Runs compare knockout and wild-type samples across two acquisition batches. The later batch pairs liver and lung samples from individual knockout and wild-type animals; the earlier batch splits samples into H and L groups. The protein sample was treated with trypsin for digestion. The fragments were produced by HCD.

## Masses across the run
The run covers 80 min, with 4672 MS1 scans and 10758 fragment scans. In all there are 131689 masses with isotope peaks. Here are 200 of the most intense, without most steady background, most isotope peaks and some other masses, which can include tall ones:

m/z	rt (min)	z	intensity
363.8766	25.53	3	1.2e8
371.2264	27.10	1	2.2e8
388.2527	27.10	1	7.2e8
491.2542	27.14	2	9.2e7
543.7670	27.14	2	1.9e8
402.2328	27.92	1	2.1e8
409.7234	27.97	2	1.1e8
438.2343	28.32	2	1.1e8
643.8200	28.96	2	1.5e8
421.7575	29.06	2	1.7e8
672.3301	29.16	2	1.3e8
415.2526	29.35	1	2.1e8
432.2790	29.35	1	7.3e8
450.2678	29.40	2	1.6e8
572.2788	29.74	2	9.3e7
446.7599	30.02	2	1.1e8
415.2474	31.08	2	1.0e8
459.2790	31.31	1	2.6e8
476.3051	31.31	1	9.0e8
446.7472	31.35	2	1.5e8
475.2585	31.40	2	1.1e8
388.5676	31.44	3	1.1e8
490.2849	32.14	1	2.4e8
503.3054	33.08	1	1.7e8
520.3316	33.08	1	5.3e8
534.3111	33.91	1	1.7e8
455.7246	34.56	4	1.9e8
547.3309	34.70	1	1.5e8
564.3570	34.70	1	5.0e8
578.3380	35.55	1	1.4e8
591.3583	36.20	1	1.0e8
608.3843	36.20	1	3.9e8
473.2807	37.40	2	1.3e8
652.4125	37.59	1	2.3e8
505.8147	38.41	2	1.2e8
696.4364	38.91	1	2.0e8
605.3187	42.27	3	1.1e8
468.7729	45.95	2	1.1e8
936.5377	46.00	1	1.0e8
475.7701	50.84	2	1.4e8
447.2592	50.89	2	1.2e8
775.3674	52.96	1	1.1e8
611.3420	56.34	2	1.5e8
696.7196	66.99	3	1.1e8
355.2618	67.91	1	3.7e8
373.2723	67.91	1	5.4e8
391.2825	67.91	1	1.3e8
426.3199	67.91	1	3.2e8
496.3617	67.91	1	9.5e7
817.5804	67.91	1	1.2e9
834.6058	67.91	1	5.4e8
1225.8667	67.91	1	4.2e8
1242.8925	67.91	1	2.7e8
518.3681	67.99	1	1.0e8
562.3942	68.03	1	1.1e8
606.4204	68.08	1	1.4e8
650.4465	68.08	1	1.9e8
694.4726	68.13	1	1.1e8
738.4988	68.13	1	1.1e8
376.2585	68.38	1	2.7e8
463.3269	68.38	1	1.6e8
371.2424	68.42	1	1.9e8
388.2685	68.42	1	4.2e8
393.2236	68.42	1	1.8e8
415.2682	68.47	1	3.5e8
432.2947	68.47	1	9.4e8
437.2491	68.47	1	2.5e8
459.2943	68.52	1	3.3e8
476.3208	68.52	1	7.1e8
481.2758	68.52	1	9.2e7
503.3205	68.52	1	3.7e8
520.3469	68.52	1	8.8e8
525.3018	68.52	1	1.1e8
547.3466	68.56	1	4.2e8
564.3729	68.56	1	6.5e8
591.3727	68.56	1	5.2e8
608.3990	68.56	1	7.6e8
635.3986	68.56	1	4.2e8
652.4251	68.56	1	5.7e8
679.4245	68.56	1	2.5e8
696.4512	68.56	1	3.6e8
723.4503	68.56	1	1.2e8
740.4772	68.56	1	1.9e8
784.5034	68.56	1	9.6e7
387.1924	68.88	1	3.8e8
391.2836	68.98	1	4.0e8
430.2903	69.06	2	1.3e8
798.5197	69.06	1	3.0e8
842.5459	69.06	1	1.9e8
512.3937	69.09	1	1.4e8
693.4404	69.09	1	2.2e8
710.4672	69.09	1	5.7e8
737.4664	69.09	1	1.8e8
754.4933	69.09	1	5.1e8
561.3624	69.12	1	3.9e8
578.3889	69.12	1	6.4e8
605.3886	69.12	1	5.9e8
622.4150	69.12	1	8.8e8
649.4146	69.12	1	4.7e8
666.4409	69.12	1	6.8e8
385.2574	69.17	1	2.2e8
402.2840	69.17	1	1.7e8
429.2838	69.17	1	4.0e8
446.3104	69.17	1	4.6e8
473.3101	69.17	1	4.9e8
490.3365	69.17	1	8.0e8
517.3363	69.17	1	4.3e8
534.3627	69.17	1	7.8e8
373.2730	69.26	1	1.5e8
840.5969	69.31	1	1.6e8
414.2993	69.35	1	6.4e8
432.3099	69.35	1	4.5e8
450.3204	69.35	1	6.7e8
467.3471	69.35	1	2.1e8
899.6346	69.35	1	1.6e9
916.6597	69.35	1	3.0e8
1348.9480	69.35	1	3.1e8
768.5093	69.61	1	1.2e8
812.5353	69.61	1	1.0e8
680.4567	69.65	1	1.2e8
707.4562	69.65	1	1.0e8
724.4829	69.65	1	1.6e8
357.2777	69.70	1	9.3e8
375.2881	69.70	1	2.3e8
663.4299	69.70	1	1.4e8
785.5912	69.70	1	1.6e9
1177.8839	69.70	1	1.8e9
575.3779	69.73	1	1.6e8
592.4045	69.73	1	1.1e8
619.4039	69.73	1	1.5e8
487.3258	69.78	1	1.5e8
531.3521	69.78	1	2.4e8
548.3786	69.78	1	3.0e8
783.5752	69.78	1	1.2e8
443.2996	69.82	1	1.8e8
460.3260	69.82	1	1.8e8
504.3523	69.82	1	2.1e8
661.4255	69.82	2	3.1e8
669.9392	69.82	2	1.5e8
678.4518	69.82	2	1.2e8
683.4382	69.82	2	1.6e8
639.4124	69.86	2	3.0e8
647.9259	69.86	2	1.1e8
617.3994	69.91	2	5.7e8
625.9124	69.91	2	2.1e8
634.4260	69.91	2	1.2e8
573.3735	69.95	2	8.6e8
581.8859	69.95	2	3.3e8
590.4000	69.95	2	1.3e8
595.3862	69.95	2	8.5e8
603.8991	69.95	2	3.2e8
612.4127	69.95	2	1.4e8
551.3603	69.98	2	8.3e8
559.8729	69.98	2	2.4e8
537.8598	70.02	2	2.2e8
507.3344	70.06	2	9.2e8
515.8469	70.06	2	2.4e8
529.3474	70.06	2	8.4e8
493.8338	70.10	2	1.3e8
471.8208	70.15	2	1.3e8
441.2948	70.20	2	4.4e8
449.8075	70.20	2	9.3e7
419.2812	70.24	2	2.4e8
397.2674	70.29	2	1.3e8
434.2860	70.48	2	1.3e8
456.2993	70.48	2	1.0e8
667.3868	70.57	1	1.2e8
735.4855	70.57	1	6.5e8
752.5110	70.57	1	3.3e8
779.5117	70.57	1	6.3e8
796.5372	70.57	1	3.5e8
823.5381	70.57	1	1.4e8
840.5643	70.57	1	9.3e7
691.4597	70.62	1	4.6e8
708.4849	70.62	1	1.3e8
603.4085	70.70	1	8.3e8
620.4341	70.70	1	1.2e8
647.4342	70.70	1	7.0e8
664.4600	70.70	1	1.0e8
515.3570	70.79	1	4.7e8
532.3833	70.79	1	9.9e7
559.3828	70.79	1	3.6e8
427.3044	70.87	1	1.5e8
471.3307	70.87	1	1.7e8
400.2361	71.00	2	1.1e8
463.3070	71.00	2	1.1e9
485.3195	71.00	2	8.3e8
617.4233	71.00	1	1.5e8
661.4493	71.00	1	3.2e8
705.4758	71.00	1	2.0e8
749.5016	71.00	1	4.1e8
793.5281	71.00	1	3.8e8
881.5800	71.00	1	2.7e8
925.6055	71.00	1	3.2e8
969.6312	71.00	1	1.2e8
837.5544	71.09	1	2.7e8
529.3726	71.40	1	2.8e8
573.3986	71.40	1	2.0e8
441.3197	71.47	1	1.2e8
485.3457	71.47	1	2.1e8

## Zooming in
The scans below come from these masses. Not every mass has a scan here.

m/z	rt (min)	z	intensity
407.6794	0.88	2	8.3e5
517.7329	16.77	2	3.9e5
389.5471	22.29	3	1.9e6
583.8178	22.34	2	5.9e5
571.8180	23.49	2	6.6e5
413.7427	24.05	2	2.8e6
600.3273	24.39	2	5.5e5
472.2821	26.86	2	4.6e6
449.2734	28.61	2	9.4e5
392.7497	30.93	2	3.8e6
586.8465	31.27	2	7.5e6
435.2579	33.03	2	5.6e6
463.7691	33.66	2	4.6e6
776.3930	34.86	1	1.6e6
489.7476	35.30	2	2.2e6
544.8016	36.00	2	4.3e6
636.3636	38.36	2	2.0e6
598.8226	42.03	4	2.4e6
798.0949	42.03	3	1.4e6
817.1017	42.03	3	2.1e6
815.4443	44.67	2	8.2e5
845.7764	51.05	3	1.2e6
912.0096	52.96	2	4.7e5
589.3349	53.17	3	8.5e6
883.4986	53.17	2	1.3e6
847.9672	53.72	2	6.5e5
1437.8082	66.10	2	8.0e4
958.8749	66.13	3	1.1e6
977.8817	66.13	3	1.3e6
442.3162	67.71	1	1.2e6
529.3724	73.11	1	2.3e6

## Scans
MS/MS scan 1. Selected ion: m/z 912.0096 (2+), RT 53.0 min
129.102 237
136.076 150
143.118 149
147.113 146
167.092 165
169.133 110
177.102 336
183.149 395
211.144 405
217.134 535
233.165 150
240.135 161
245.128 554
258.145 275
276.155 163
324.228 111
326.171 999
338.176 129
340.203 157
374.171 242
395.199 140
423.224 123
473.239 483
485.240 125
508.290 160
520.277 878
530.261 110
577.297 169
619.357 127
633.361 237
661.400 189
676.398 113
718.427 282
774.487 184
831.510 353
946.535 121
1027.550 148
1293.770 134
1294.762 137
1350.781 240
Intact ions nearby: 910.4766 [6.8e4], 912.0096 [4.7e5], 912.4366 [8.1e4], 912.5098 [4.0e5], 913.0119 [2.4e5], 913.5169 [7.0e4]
Peaks accounted for: -
Candidates: no peptide assigned

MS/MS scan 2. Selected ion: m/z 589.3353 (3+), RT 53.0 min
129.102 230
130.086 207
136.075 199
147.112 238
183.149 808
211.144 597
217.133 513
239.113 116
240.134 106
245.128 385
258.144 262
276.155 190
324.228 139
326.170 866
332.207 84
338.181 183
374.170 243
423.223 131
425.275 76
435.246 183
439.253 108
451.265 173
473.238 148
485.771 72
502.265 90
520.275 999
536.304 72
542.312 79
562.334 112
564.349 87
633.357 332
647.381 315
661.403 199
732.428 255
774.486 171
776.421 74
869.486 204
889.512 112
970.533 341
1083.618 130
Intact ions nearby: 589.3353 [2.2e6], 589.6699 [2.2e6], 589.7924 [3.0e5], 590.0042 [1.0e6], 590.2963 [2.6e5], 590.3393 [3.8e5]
Peaks accounted for: 147.11: y1 +K; 276.16: y2 +E; 423.22: y3 +F; 520.28: y4 +P; 633.36: y5 +L; 732.43: y6 +V; 869.49: y7 +H; 435.25: y7^2+; 970.53: y8 +T; 485.77: y8^2+; 1083.62: y9 +I; 542.31: y9^2+; 647.38: y11^2+ +PL; 245.13: b2 +FP; 473.24: b4 +LD; 129.10: y1-18; 130.09: y1-17; 258.14: y2-18; 502.27: y4-18; 217.13: a2; 183.15: internal-PL-28; 211.14: internal-PL; 239.11: internal-TH; 324.23: internal-PLI; 326.17: internal-PLD; 338.18: internal-THV; 374.17: internal-PFE; 425.28: internal-PLIT; 439.25: internal-LDPL; 451.27: internal-ITHV; 536.30: internal-PLDPL; 562.33: internal-PLITH; 661.40: internal-PLITHV
Candidates: {"FPLDPLITHVLPFEK": "99%"}

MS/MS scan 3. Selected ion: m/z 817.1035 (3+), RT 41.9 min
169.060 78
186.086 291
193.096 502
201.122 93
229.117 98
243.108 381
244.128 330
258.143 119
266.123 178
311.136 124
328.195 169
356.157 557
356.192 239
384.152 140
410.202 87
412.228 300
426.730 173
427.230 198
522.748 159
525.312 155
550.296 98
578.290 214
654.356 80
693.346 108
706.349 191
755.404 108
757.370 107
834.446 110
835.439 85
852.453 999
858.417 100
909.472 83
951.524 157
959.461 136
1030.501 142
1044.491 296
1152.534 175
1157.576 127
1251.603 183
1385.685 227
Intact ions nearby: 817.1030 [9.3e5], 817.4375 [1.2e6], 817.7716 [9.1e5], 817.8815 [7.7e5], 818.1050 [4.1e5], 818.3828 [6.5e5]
Peaks accounted for: 412.23: y3 +HQK; 525.31: y4 +I; 654.36: y5 +E; 755.40: y6 +T; 852.45: y7 +P; 426.73: y7^2+; 951.52: y8 +V; 186.09: b2 +[Carbamidomethyl]-AG; 243.11: b3 +G; 356.19: b4 +L; 427.23: b5 +A; 1044.49: b11; 522.75: b11^2+; 1157.58: b12 +I; 1385.69: b14 +LD; 693.35: b14^2+; 258.14: y2-17; 834.45: y7-18; 328.20: a4; 201.12: internal-DI-28; 229.12: internal-DI; 244.13: internal-DK; 266.12: internal-HQ; 578.29: internal-PTEIH; 706.35: internal-PTEIHQ
Candidates: {"[Carbamidomethyl]-AGGLATTGDKDILDIVPTEIHQK": "70%", "other": "30%"}

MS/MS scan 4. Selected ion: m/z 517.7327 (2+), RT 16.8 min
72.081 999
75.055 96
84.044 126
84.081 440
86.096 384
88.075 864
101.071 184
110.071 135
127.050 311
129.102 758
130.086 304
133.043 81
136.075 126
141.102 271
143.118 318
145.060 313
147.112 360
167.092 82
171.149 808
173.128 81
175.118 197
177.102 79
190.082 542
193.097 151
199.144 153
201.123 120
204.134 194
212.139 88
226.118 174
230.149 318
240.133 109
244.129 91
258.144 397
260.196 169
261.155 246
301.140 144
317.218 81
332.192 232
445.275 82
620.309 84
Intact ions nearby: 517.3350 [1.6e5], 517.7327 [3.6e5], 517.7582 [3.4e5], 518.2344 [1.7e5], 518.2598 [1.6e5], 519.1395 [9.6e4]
Peaks accounted for: 147.11: y1 +K; 261.16: y2 +N; 332.19: y3 +A; 445.28: y4 +I; 129.10: y1-18; 130.09: y1-17; 244.13: y2-17; 145.06: a1; 84.04: Imm-E-18; 84.08: Imm-K-17; 86.10: Imm-L/I; 101.07: Imm-Q; 133.04: Imm-C(cam)
Candidates: {"[Carbamidomethyl]-DC[Carbamidomethyl]QEIANK": "75%", "other": "25%"}

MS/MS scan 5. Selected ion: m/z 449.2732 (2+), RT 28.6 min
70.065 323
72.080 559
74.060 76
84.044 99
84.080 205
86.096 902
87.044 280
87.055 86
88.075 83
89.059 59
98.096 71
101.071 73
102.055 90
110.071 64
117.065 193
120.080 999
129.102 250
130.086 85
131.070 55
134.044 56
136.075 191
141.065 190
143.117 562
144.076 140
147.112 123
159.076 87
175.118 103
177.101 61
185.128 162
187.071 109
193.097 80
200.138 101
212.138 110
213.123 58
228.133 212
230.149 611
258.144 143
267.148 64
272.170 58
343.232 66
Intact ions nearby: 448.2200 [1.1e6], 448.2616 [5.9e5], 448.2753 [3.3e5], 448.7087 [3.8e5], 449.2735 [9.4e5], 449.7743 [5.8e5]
Peaks accounted for: -
Candidates: no reliable match

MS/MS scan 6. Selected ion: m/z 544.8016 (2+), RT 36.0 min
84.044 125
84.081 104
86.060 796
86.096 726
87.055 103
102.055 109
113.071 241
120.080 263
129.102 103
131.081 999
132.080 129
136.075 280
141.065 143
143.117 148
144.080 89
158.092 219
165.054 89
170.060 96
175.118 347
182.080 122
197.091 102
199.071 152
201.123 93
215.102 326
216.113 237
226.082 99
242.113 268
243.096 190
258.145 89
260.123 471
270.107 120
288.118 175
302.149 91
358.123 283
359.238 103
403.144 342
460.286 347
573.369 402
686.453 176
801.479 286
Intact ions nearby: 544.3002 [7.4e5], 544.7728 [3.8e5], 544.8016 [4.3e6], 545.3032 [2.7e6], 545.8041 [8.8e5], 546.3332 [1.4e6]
Peaks accounted for: 175.12: y1 +R; 359.24: y3 +AI; 460.29: y4 +T; 573.37: y5 +I; 686.45: y6 +I; 801.48: y7 +D; 288.12: b2 +[Carbamidomethyl]-TE; 403.14: b3 +D; 158.09: y1-17; 270.11: b2-18; 131.08: a1; 260.12: a2; 84.04: Imm-E-18; 86.10: Imm-L/I; 102.06: Imm-E
Candidates: {"[Carbamidomethyl]-TEDIITAIR": "70%", "other": "30%"}

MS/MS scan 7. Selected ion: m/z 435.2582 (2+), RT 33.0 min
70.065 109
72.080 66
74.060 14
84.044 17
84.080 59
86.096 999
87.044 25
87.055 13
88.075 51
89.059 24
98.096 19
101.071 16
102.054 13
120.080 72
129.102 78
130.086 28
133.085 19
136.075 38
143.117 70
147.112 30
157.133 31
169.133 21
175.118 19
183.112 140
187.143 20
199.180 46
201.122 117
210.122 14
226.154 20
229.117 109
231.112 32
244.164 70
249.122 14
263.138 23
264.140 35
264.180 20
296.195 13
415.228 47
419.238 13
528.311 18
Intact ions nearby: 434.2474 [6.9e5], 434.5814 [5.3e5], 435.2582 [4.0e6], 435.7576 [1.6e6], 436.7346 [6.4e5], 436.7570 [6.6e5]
Peaks accounted for: 147.11: y1 +K; 244.16: y2 +P; 415.23: y4 +GN; 528.31: y5 +L; 229.12: b2 +LD; 129.10: y1-18; 130.09: y1-17; 226.15: y2-18; 201.12: a2; 70.07: Imm-P; 84.08: Imm-K-17; 86.10: Imm-L/I; 87.06: Imm-N
Candidates: {"LDLLGNPK": "98%"}

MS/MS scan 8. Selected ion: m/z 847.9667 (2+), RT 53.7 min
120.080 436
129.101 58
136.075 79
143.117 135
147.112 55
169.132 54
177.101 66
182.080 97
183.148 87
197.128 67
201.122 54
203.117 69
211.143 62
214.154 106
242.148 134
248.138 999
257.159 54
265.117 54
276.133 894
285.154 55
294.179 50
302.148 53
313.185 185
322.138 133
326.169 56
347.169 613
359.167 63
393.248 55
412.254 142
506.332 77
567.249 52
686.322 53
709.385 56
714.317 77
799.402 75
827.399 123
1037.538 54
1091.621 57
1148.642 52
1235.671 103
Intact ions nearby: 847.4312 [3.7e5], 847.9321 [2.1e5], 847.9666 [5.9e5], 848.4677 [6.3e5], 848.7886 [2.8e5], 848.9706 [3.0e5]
Peaks accounted for: 147.11: y1 +K; 506.33: y4 +FLV; 1091.62: y9; 1148.64: y10 +G; 1235.67: y11 +S; 276.13: b2 +[Carbamidomethyl]-AF; 347.17: b3 +A; 129.10: y1-18; 248.14: a2; 201.12: internal-IS; 302.15: internal-GPF; 359.17: internal-PFN; 120.08: Imm-F
Candidates: {"[Carbamidomethyl]-AFAISGPFNVQFLVK": "70%", "other": "30%"}

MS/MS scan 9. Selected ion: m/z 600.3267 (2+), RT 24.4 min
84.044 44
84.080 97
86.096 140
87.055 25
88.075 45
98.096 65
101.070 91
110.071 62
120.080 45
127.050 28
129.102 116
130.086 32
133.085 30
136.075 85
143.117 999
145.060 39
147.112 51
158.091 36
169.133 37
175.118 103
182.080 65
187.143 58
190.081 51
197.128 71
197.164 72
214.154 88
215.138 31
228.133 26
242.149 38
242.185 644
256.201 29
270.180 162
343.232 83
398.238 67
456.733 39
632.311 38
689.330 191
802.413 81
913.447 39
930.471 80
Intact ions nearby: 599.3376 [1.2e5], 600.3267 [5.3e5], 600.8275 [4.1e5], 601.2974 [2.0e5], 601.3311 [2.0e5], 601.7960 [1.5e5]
Peaks accounted for: 175.12: y1 +R; 632.31: y6; 689.33: y7 +G; 802.41: y8 +I; 930.47: y9 +Q; 270.18: b2 +[Carbamidomethyl]-IV; 398.24: b3 +Q; 158.09: y1-17; 913.45: y9-17; 456.73: y9-18^2+; 143.12: a1; 242.19: a2; 127.05: internal-GS-18; 145.06: internal-GS; 214.15: internal-QI-28; 228.13: internal-VQ; 242.15: internal-QI; 84.04: Imm-Q-17; 86.10: Imm-L/I; 87.06: Imm-N; 101.07: Imm-Q
Candidates: {"[Carbamidomethyl]-IVQIGGSNAQR": "70%", "other": "30%"}

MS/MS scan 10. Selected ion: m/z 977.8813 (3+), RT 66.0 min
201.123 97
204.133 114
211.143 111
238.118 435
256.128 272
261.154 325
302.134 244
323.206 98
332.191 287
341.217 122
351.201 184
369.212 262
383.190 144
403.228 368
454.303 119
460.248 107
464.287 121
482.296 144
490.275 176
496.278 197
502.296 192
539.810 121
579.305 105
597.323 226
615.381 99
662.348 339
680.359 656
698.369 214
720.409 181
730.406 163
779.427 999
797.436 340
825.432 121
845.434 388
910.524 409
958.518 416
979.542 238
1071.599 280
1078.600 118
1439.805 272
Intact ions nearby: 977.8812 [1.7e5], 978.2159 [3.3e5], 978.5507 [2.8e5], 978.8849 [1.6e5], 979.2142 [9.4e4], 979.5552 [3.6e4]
Peaks accounted for: 204.13: y2 +GK; 261.15: y3 +G; 332.19: y4 +A; 403.23: y5 +A; 502.30: y6 +V; 615.38: y7 +I; 730.41: y8 +D; 845.43: y9 +D; 958.52: y10 +L; 1071.60: y11 +L; 1439.81: y15; 720.41: y15^2+; 383.19: b3 +[Carbamidomethyl]-LPD; 496.28: b4 +L; 597.32: b5 +T; 698.37: b6 +T; 797.44: b7 +V; 910.52: b8 +I; 680.36: b6-18; 779.43: b7-18; 979.54: b9-18; 1078.60: b10-18; 201.12: internal-TV; 211.14: internal-PL; 238.12: internal-PGT-18; 256.13: internal-PGT; 302.13: internal-SVD; 369.21: internal-LPGT; 482.30: internal-PGTLL
Candidates: {"[Carbamidomethyl]-LPDLTTVISVDAPLPGTLLLDDIVAAGGK": "75%", "other": "25%"}

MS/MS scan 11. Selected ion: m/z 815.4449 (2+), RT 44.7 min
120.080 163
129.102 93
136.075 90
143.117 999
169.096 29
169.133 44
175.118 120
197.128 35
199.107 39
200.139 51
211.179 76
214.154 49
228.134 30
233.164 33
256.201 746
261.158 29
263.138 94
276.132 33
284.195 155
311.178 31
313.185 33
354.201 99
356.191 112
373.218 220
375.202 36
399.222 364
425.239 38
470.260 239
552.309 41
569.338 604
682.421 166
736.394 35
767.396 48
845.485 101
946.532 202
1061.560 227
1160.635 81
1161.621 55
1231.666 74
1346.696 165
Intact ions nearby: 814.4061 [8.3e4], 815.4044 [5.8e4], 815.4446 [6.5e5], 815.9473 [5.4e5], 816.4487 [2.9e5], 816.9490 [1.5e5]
Peaks accounted for: 175.12: y1 +R; 373.22: y3 +PT; 682.42: y6 +IPV; 845.49: y7 +Y; 946.53: y8 +T; 1160.64: y10 +VD; 1231.67: y11 +A; 1346.70: y12 +D; 284.20: b2 +[Carbamidomethyl]-LL; 399.22: b3 +D; 470.26: b4 +A; 1061.56: b9; 356.19: y3-17; 552.31: y5-17; 767.40: b7-18; 143.12: a1; 256.20: a2; 169.13: internal-PV-28; 197.13: internal-PV; 199.11: internal-PT; 136.08: Imm-Y
Candidates: {"[Carbamidomethyl]-LLDAVDTYIPVPTR": "70%", "other": "30%"}

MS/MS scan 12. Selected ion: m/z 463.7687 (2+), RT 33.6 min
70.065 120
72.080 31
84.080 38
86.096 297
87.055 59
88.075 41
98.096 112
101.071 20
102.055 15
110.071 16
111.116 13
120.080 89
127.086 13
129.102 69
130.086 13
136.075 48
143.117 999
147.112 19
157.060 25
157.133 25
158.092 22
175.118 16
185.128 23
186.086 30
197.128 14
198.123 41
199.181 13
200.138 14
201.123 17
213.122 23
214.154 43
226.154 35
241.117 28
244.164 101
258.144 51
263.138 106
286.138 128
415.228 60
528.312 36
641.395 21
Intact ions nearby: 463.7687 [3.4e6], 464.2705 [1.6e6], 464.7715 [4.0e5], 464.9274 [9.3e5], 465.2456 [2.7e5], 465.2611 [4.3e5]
Relative to scan 7, this peptide measures about 57.02 Da heavier. Recurring here: that scan's y1, y2, y4 and y5. Moved by the same mass: that scan's b2 to 286.14.
Peaks accounted for: 147.11: y1 +K; 244.16: y2 +P; 415.23: y4 +GN; 528.31: y5 +L; 641.40: y6 +L; 286.14: b2 +[Carbamidomethyl]-LD; 129.10: y1-18; 130.09: y1-17; 226.15: y2-18; 143.12: a1; 258.14: a2; 70.07: Imm-P; 84.08: Imm-K-17; 86.10: Imm-L/I; 87.06: Imm-N
Candidates: {"[Carbamidomethyl]-LDLLGNPK": "70%", "other": "30%"}

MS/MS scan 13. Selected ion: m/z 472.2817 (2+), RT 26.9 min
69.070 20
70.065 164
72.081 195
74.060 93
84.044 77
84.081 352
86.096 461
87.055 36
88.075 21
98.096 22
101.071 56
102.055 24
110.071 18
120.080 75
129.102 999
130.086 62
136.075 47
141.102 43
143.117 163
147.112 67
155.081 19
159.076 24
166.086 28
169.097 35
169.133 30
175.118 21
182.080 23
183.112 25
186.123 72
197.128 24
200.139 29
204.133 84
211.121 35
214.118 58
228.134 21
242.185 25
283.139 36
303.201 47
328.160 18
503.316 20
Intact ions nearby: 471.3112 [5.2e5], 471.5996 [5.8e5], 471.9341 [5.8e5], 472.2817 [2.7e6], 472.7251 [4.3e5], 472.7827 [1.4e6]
Peaks accounted for: 147.11: y1 +K; 204.13: y2 +G; 303.20: y3 +V; 503.32: y5 +TV; 214.12: b2 +[Carbamidomethyl]-VG; 328.16: b3 +N; 130.09: y1-17; 129.10: a1; 186.12: a2; 200.14: internal-NL-28; 228.13: internal-NL; 72.08: Imm-V; 74.06: Imm-T; 84.08: Imm-K-17; 86.10: Imm-L/I; 87.06: Imm-N
Candidates: {"[Carbamidomethyl]-VGNLTVVGK": "75%", "other": "25%"}

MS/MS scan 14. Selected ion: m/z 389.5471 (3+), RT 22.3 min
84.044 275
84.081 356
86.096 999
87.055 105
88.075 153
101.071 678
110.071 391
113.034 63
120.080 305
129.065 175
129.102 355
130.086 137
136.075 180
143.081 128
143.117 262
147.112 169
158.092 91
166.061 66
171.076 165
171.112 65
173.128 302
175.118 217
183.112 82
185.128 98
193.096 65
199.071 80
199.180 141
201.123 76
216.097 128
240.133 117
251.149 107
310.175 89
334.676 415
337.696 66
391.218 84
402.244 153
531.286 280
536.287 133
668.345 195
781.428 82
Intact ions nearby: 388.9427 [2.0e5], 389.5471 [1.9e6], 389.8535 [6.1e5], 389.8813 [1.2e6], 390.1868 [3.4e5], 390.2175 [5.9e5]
Peaks accounted for: 175.12: y1 +R; 402.24: y3 +VQ; 531.29: y4 +E; 668.35: y5 +H; 334.68: y5^2+; 781.43: y6 +I; 391.22: y6^2+; 216.10: b2 +TN; 158.09: y1-17; 199.07: b2-17; 84.04: Imm-E-18; 86.10: Imm-L/I; 87.06: Imm-N; 101.07: Imm-Q; 110.07: Imm-H
Candidates: {"TNAVIHEVQR": "90%", "TNAVLHEVQR": "10%"}
The I/L forms fit the peaks equally well.

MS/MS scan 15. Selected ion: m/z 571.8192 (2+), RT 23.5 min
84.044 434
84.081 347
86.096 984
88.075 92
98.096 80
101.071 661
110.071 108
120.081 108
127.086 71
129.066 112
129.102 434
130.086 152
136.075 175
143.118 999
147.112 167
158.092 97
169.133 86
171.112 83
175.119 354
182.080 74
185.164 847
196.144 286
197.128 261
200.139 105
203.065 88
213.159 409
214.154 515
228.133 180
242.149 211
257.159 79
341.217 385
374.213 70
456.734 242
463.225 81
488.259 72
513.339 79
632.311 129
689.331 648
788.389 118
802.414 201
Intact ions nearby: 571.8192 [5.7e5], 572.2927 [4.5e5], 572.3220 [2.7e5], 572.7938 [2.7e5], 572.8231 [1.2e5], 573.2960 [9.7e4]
Peaks accounted for: 175.12: y1 +R; 374.21: y3 +AQ; 488.26: y4 +N; 632.31: y6 +GS; 689.33: y7 +G; 802.41: y8 +I; 213.16: b2 +IV; 341.22: b3 +Q; 158.09: y1-17; 456.73: y9-18^2+; 185.16: a2; 143.12: internal-IG-28; 171.11: internal-IG; 200.14: internal-VQ-28; 214.15: internal-QI-28; 228.13: internal-VQ; 242.15: internal-QI; 84.04: Imm-Q-17; 86.10: Imm-L/I; 101.07: Imm-Q
Candidates: {"IVQIGGSNAQR": "95%"}

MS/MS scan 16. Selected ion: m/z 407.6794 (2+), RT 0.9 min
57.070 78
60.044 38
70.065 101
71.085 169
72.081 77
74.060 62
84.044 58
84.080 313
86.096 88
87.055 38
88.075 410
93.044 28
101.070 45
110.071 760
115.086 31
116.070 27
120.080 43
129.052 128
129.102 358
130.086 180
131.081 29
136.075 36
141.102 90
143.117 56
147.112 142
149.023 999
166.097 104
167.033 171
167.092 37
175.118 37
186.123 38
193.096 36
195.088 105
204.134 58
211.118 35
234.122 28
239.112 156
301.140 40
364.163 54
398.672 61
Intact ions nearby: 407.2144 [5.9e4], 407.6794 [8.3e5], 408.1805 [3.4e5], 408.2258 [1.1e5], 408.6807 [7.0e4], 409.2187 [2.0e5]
Peaks accounted for: 147.11: y1 +K; 204.13: y2 +G; 364.16: y3 +C[Carbamidomethyl]; 239.11: b2 +HT; 129.10: y1-18; 130.09: y1-17; 186.12: y2-18; 211.12: a2; 398.67: prec-18^2+; 70.07: Imm-P; 74.06: Imm-T; 84.08: Imm-K-17; 110.07: Imm-H
Candidates: {"HTPDC[Carbamidomethyl]GK": "30%", "other": "70%"}

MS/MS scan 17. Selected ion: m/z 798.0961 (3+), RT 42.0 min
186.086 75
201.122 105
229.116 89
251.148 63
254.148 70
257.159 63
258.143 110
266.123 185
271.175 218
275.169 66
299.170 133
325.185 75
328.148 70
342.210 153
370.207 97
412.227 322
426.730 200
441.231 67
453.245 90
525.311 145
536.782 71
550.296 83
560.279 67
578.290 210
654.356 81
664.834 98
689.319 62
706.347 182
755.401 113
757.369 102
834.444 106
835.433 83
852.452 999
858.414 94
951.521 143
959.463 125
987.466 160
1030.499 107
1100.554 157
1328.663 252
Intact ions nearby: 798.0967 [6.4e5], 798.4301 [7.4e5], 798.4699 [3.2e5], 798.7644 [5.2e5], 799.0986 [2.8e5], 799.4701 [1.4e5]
Peaks accounted for: 275.17: y2 +QK; 412.23: y3 +H; 525.31: y4 +I; 654.36: y5 +E; 755.40: y6 +T; 852.45: y7 +P; 426.73: y7^2+; 951.52: y8 +V; 186.09: b3 +AGG; 299.17: b4 +L; 370.21: b5 +A; 987.47: b11; 1100.55: b12 +I; 1328.66: b14 +LD; 664.83: b14^2+; 257.16: y2-18; 258.14: y2-17; 834.44: y7-18; 835.43: y7-17; 453.25: b6-18; 271.18: a4; 342.21: a5; 201.12: internal-DI-28; 229.12: internal-DI; 251.15: internal-IH; 266.12: internal-HQ; 328.15: internal-PTE; 441.23: internal-PTEI; 578.29: internal-PTEIH; 706.35: internal-PTEIHQ
Candidates: {"AGGLATTGDKDILDIVPTEIHQK": "99%"}

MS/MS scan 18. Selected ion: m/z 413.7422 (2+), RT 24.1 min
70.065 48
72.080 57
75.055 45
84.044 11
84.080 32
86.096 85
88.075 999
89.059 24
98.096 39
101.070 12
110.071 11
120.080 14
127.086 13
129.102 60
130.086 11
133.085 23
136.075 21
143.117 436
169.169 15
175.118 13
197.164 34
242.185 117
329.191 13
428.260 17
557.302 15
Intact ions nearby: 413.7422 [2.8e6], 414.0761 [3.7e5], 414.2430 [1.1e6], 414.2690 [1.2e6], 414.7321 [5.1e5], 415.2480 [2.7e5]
Peaks accounted for: 175.12: y1 +R; 329.19: y3 +GP; 428.26: y4 +V; 557.30: y5 +E; 143.12: a1; 242.19: a2; 70.07: Imm-P; 72.08: Imm-V; 84.04: Imm-E-18; 86.10: Imm-L/I
Candidates: {"[Carbamidomethyl]-IVEVGPR": "75%", "other": "25%"}

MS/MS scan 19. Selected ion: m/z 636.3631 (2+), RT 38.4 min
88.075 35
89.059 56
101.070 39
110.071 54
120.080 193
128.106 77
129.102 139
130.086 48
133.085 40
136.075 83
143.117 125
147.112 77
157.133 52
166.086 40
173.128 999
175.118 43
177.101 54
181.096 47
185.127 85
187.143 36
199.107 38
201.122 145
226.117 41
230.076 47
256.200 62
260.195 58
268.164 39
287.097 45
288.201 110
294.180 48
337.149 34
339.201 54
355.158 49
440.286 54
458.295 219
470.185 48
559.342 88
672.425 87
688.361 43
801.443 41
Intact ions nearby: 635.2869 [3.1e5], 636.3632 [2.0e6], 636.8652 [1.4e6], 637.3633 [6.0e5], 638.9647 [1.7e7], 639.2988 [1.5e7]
Peaks accounted for: 147.11: y1 +K; 260.20: y2 +L; 458.30: y4 +PT; 559.34: y5 +T; 672.43: y6 +L; 201.12: b2 +SI; 129.10: y1-18; 130.09: y1-17; 440.29: y4-18; 470.19: b5-17; 173.13: a2; 181.10: internal-TP-18; 199.11: internal-TP; 230.08: internal-DN; 287.10: internal-DNG
Candidates: {"SIDNGLLTPTLK": "99%"}

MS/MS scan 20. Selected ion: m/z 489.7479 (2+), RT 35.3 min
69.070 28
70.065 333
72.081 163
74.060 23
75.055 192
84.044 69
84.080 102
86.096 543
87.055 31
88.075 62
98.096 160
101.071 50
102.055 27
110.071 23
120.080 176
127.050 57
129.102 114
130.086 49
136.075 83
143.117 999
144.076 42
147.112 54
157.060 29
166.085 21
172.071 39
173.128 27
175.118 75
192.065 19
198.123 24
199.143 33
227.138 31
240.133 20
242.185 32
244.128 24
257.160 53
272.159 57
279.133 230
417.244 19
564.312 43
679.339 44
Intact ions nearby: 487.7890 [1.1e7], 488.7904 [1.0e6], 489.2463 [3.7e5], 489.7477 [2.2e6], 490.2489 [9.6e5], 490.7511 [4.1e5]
Peaks accounted for: 175.12: y1 +R; 417.24: y3 +LE; 564.31: y4 +F; 679.34: y5 +D; 143.12: a1; 272.16: a2; 84.04: Imm-E-18; 86.10: Imm-L/I; 102.06: Imm-E; 120.08: Imm-F
Candidates: {"[Carbamidomethyl]-IEDFLER": "60%", "other": "40%"}

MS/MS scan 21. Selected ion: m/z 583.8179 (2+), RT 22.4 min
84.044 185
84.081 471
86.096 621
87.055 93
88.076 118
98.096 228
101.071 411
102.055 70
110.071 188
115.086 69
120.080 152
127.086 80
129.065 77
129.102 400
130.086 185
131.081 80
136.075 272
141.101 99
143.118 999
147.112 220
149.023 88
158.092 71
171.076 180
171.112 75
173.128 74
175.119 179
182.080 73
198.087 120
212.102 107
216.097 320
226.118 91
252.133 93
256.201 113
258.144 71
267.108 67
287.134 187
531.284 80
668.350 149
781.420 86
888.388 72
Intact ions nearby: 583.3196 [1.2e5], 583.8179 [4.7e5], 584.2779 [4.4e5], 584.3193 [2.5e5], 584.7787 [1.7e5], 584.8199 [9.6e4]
The same neutral mass as scan 14, in a different charge state and at about the same time. The peaks in common include that scan's b2, y1, y4, y5 and y6.
Peaks accounted for: 175.12: y1 +R; 531.28: y4 +EVQ; 668.35: y5 +H; 781.42: y6 +I; 216.10: b2 +TN; 287.13: b3 +A; 158.09: y1-17; 198.09: b2-18; 84.04: Imm-E-18; 86.10: Imm-L/I; 87.06: Imm-N; 101.07: Imm-Q; 102.06: Imm-E; 110.07: Imm-H
Candidates: {"TNAVIHEVQR": "90%", "TNAVLHEVQR": "10%"}
The I/L forms fit the peaks equally well.

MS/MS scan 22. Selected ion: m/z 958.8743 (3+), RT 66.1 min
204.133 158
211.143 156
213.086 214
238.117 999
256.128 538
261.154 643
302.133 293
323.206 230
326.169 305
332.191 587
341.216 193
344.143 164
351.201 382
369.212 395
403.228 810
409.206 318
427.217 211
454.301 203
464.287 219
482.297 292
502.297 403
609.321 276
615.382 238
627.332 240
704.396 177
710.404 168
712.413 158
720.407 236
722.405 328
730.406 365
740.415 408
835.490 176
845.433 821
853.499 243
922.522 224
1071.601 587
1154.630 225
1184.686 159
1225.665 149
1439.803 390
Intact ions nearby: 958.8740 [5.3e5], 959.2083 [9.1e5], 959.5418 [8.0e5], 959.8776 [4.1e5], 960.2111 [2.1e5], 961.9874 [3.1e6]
Peaks accounted for: 204.13: y2 +GK; 261.15: y3 +G; 332.19: y4 +A; 403.23: y5 +A; 502.30: y6 +V; 615.38: y7 +I; 730.41: y8 +D; 845.43: y9 +D; 1071.60: y11 +LL; 1184.69: y12 +L; 1439.80: y15 +PGT; 720.41: y15^2+; 211.14: b2 +LP; 326.17: b3 +D; 740.42: b7; 853.50: b8 +I; 1154.63: b11 +SVD; 1225.67: b12 +A; 722.41: b7-18; 835.49: b8-18; 922.52: b9-18; 213.09: internal-PD; 238.12: internal-PGT-18; 256.13: internal-PGT; 302.13: internal-SVD; 344.14: internal-LDD; 369.21: internal-LPGT; 427.22: internal-PDLT; 482.30: internal-PGTLL; 627.33: internal-PDLTTV
Candidates: {"LPDLTTVISVDAPLPGTLLLDDIVAAGGK": "95%"}

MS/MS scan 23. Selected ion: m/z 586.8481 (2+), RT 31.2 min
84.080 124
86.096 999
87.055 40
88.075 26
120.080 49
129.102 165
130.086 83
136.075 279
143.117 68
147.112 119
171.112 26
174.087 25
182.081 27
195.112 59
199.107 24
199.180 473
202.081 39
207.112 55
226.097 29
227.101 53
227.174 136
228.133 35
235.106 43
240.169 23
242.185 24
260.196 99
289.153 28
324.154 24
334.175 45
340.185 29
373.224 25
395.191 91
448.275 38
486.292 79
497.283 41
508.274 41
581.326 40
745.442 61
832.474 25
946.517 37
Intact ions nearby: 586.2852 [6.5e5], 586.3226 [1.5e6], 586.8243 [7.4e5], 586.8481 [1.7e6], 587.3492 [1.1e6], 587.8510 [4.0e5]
Peaks accounted for: 147.11: y1 +K; 260.20: y2 +I; 448.28: y4 +TS; 745.44: y7 +PTV; 373.22: y7^2+; 832.47: y8 +S; 946.52: y9 +N; 227.17: b2 +IL; 129.10: y1-18; 130.09: y1-17; 242.19: y2-18; 508.27: b5-17; 199.18: a2; 171.11: internal-PT-28; 174.09: internal-NS-28; 199.11: internal-PT; 202.08: internal-NS; 228.13: internal-LN; 84.08: Imm-K-17; 86.10: Imm-L/I; 87.06: Imm-N
Candidates: {"ILNSPTVTSIK": "99%"}

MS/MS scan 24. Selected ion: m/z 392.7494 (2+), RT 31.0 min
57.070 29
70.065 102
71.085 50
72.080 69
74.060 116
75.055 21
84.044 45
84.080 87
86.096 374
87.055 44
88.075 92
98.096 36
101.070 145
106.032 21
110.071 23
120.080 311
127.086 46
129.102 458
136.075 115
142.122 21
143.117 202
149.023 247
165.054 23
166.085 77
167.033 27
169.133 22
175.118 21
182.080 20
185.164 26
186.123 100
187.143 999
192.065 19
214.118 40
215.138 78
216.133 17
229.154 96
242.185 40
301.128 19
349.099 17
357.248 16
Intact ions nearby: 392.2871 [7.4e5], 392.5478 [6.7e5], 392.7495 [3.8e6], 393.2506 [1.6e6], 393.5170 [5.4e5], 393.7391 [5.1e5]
Peaks accounted for: -
Candidates: not identified

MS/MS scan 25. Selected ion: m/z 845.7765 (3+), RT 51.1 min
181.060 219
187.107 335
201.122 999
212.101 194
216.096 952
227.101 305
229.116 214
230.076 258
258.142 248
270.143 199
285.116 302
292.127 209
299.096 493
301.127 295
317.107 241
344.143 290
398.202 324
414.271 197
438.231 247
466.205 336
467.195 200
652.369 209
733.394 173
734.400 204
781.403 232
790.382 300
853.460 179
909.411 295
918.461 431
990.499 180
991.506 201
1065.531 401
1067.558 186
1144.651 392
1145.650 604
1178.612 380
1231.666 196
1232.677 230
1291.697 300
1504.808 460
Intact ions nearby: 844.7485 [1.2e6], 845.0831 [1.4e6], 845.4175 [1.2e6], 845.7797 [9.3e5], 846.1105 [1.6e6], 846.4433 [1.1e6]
Peaks accounted for: 438.23: y3 +YQK; 652.37: y5 +TL; 781.40: y6 +E; 918.46: y7 +H; 1065.53: y8 +F; 1178.61: y9 +L; 1291.70: y10 +I; 1504.81: y13 +GGV; 187.11: b2 +SV; 258.14: y2-17; 299.10: internal-DNS-18; 317.11: internal-DNS
Candidates: {"SVDNSISQSIGGVILFHETLYQK": "90%"}

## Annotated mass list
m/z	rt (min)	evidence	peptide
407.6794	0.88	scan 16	HTPDC[Carbamidomethyl]GK (only a guess)
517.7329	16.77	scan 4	[Carbamidomethyl]-DC[Carbamidomethyl]QEIANK (uncertain)
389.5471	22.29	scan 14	TNAVIHEVQR
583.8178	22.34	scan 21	TNAVIHEVQR
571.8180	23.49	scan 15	IVQIGGSNAQR
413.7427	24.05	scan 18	[Carbamidomethyl]-IVEVGPR (uncertain)
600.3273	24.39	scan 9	[Carbamidomethyl]-IVQIGGSNAQR (uncertain)
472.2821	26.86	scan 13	[Carbamidomethyl]-VGNLTVVGK (uncertain)
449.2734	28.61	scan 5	unassigned
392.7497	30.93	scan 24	unassigned
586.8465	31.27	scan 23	ILNSPTVTSIK
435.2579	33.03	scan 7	LDLLGNPK
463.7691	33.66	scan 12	[Carbamidomethyl]-LDLLGNPK (uncertain)
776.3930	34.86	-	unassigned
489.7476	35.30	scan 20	[Carbamidomethyl]-IEDFLER (uncertain)
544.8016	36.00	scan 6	[Carbamidomethyl]-TEDIITAIR (uncertain)
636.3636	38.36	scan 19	SIDNGLLTPTLK
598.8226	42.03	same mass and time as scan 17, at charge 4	AGGLATTGDKDILDIVPTEIHQK
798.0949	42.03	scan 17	AGGLATTGDKDILDIVPTEIHQK
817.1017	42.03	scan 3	[Carbamidomethyl]-AGGLATTGDKDILDIVPTEIHQK (uncertain)
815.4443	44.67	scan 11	[Carbamidomethyl]-LLDAVDTYIPVPTR (uncertain)
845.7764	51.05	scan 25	SVDNSISQSIGGVILFHETLYQK
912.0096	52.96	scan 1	unassigned
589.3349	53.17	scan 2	FPLDPLITHVLPFEK
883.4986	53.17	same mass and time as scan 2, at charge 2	FPLDPLITHVLPFEK
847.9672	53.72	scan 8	[Carbamidomethyl]-AFAISGPFNVQFLVK (uncertain)
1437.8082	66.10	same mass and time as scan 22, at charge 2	LPDLTTVISVDAPLPGTLLLDDIVAAGGK
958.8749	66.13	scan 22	LPDLTTVISVDAPLPGTLLLDDIVAAGGK
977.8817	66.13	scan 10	[Carbamidomethyl]-LPDLTTVISVDAPLPGTLLLDDIVAAGGK (uncertain)
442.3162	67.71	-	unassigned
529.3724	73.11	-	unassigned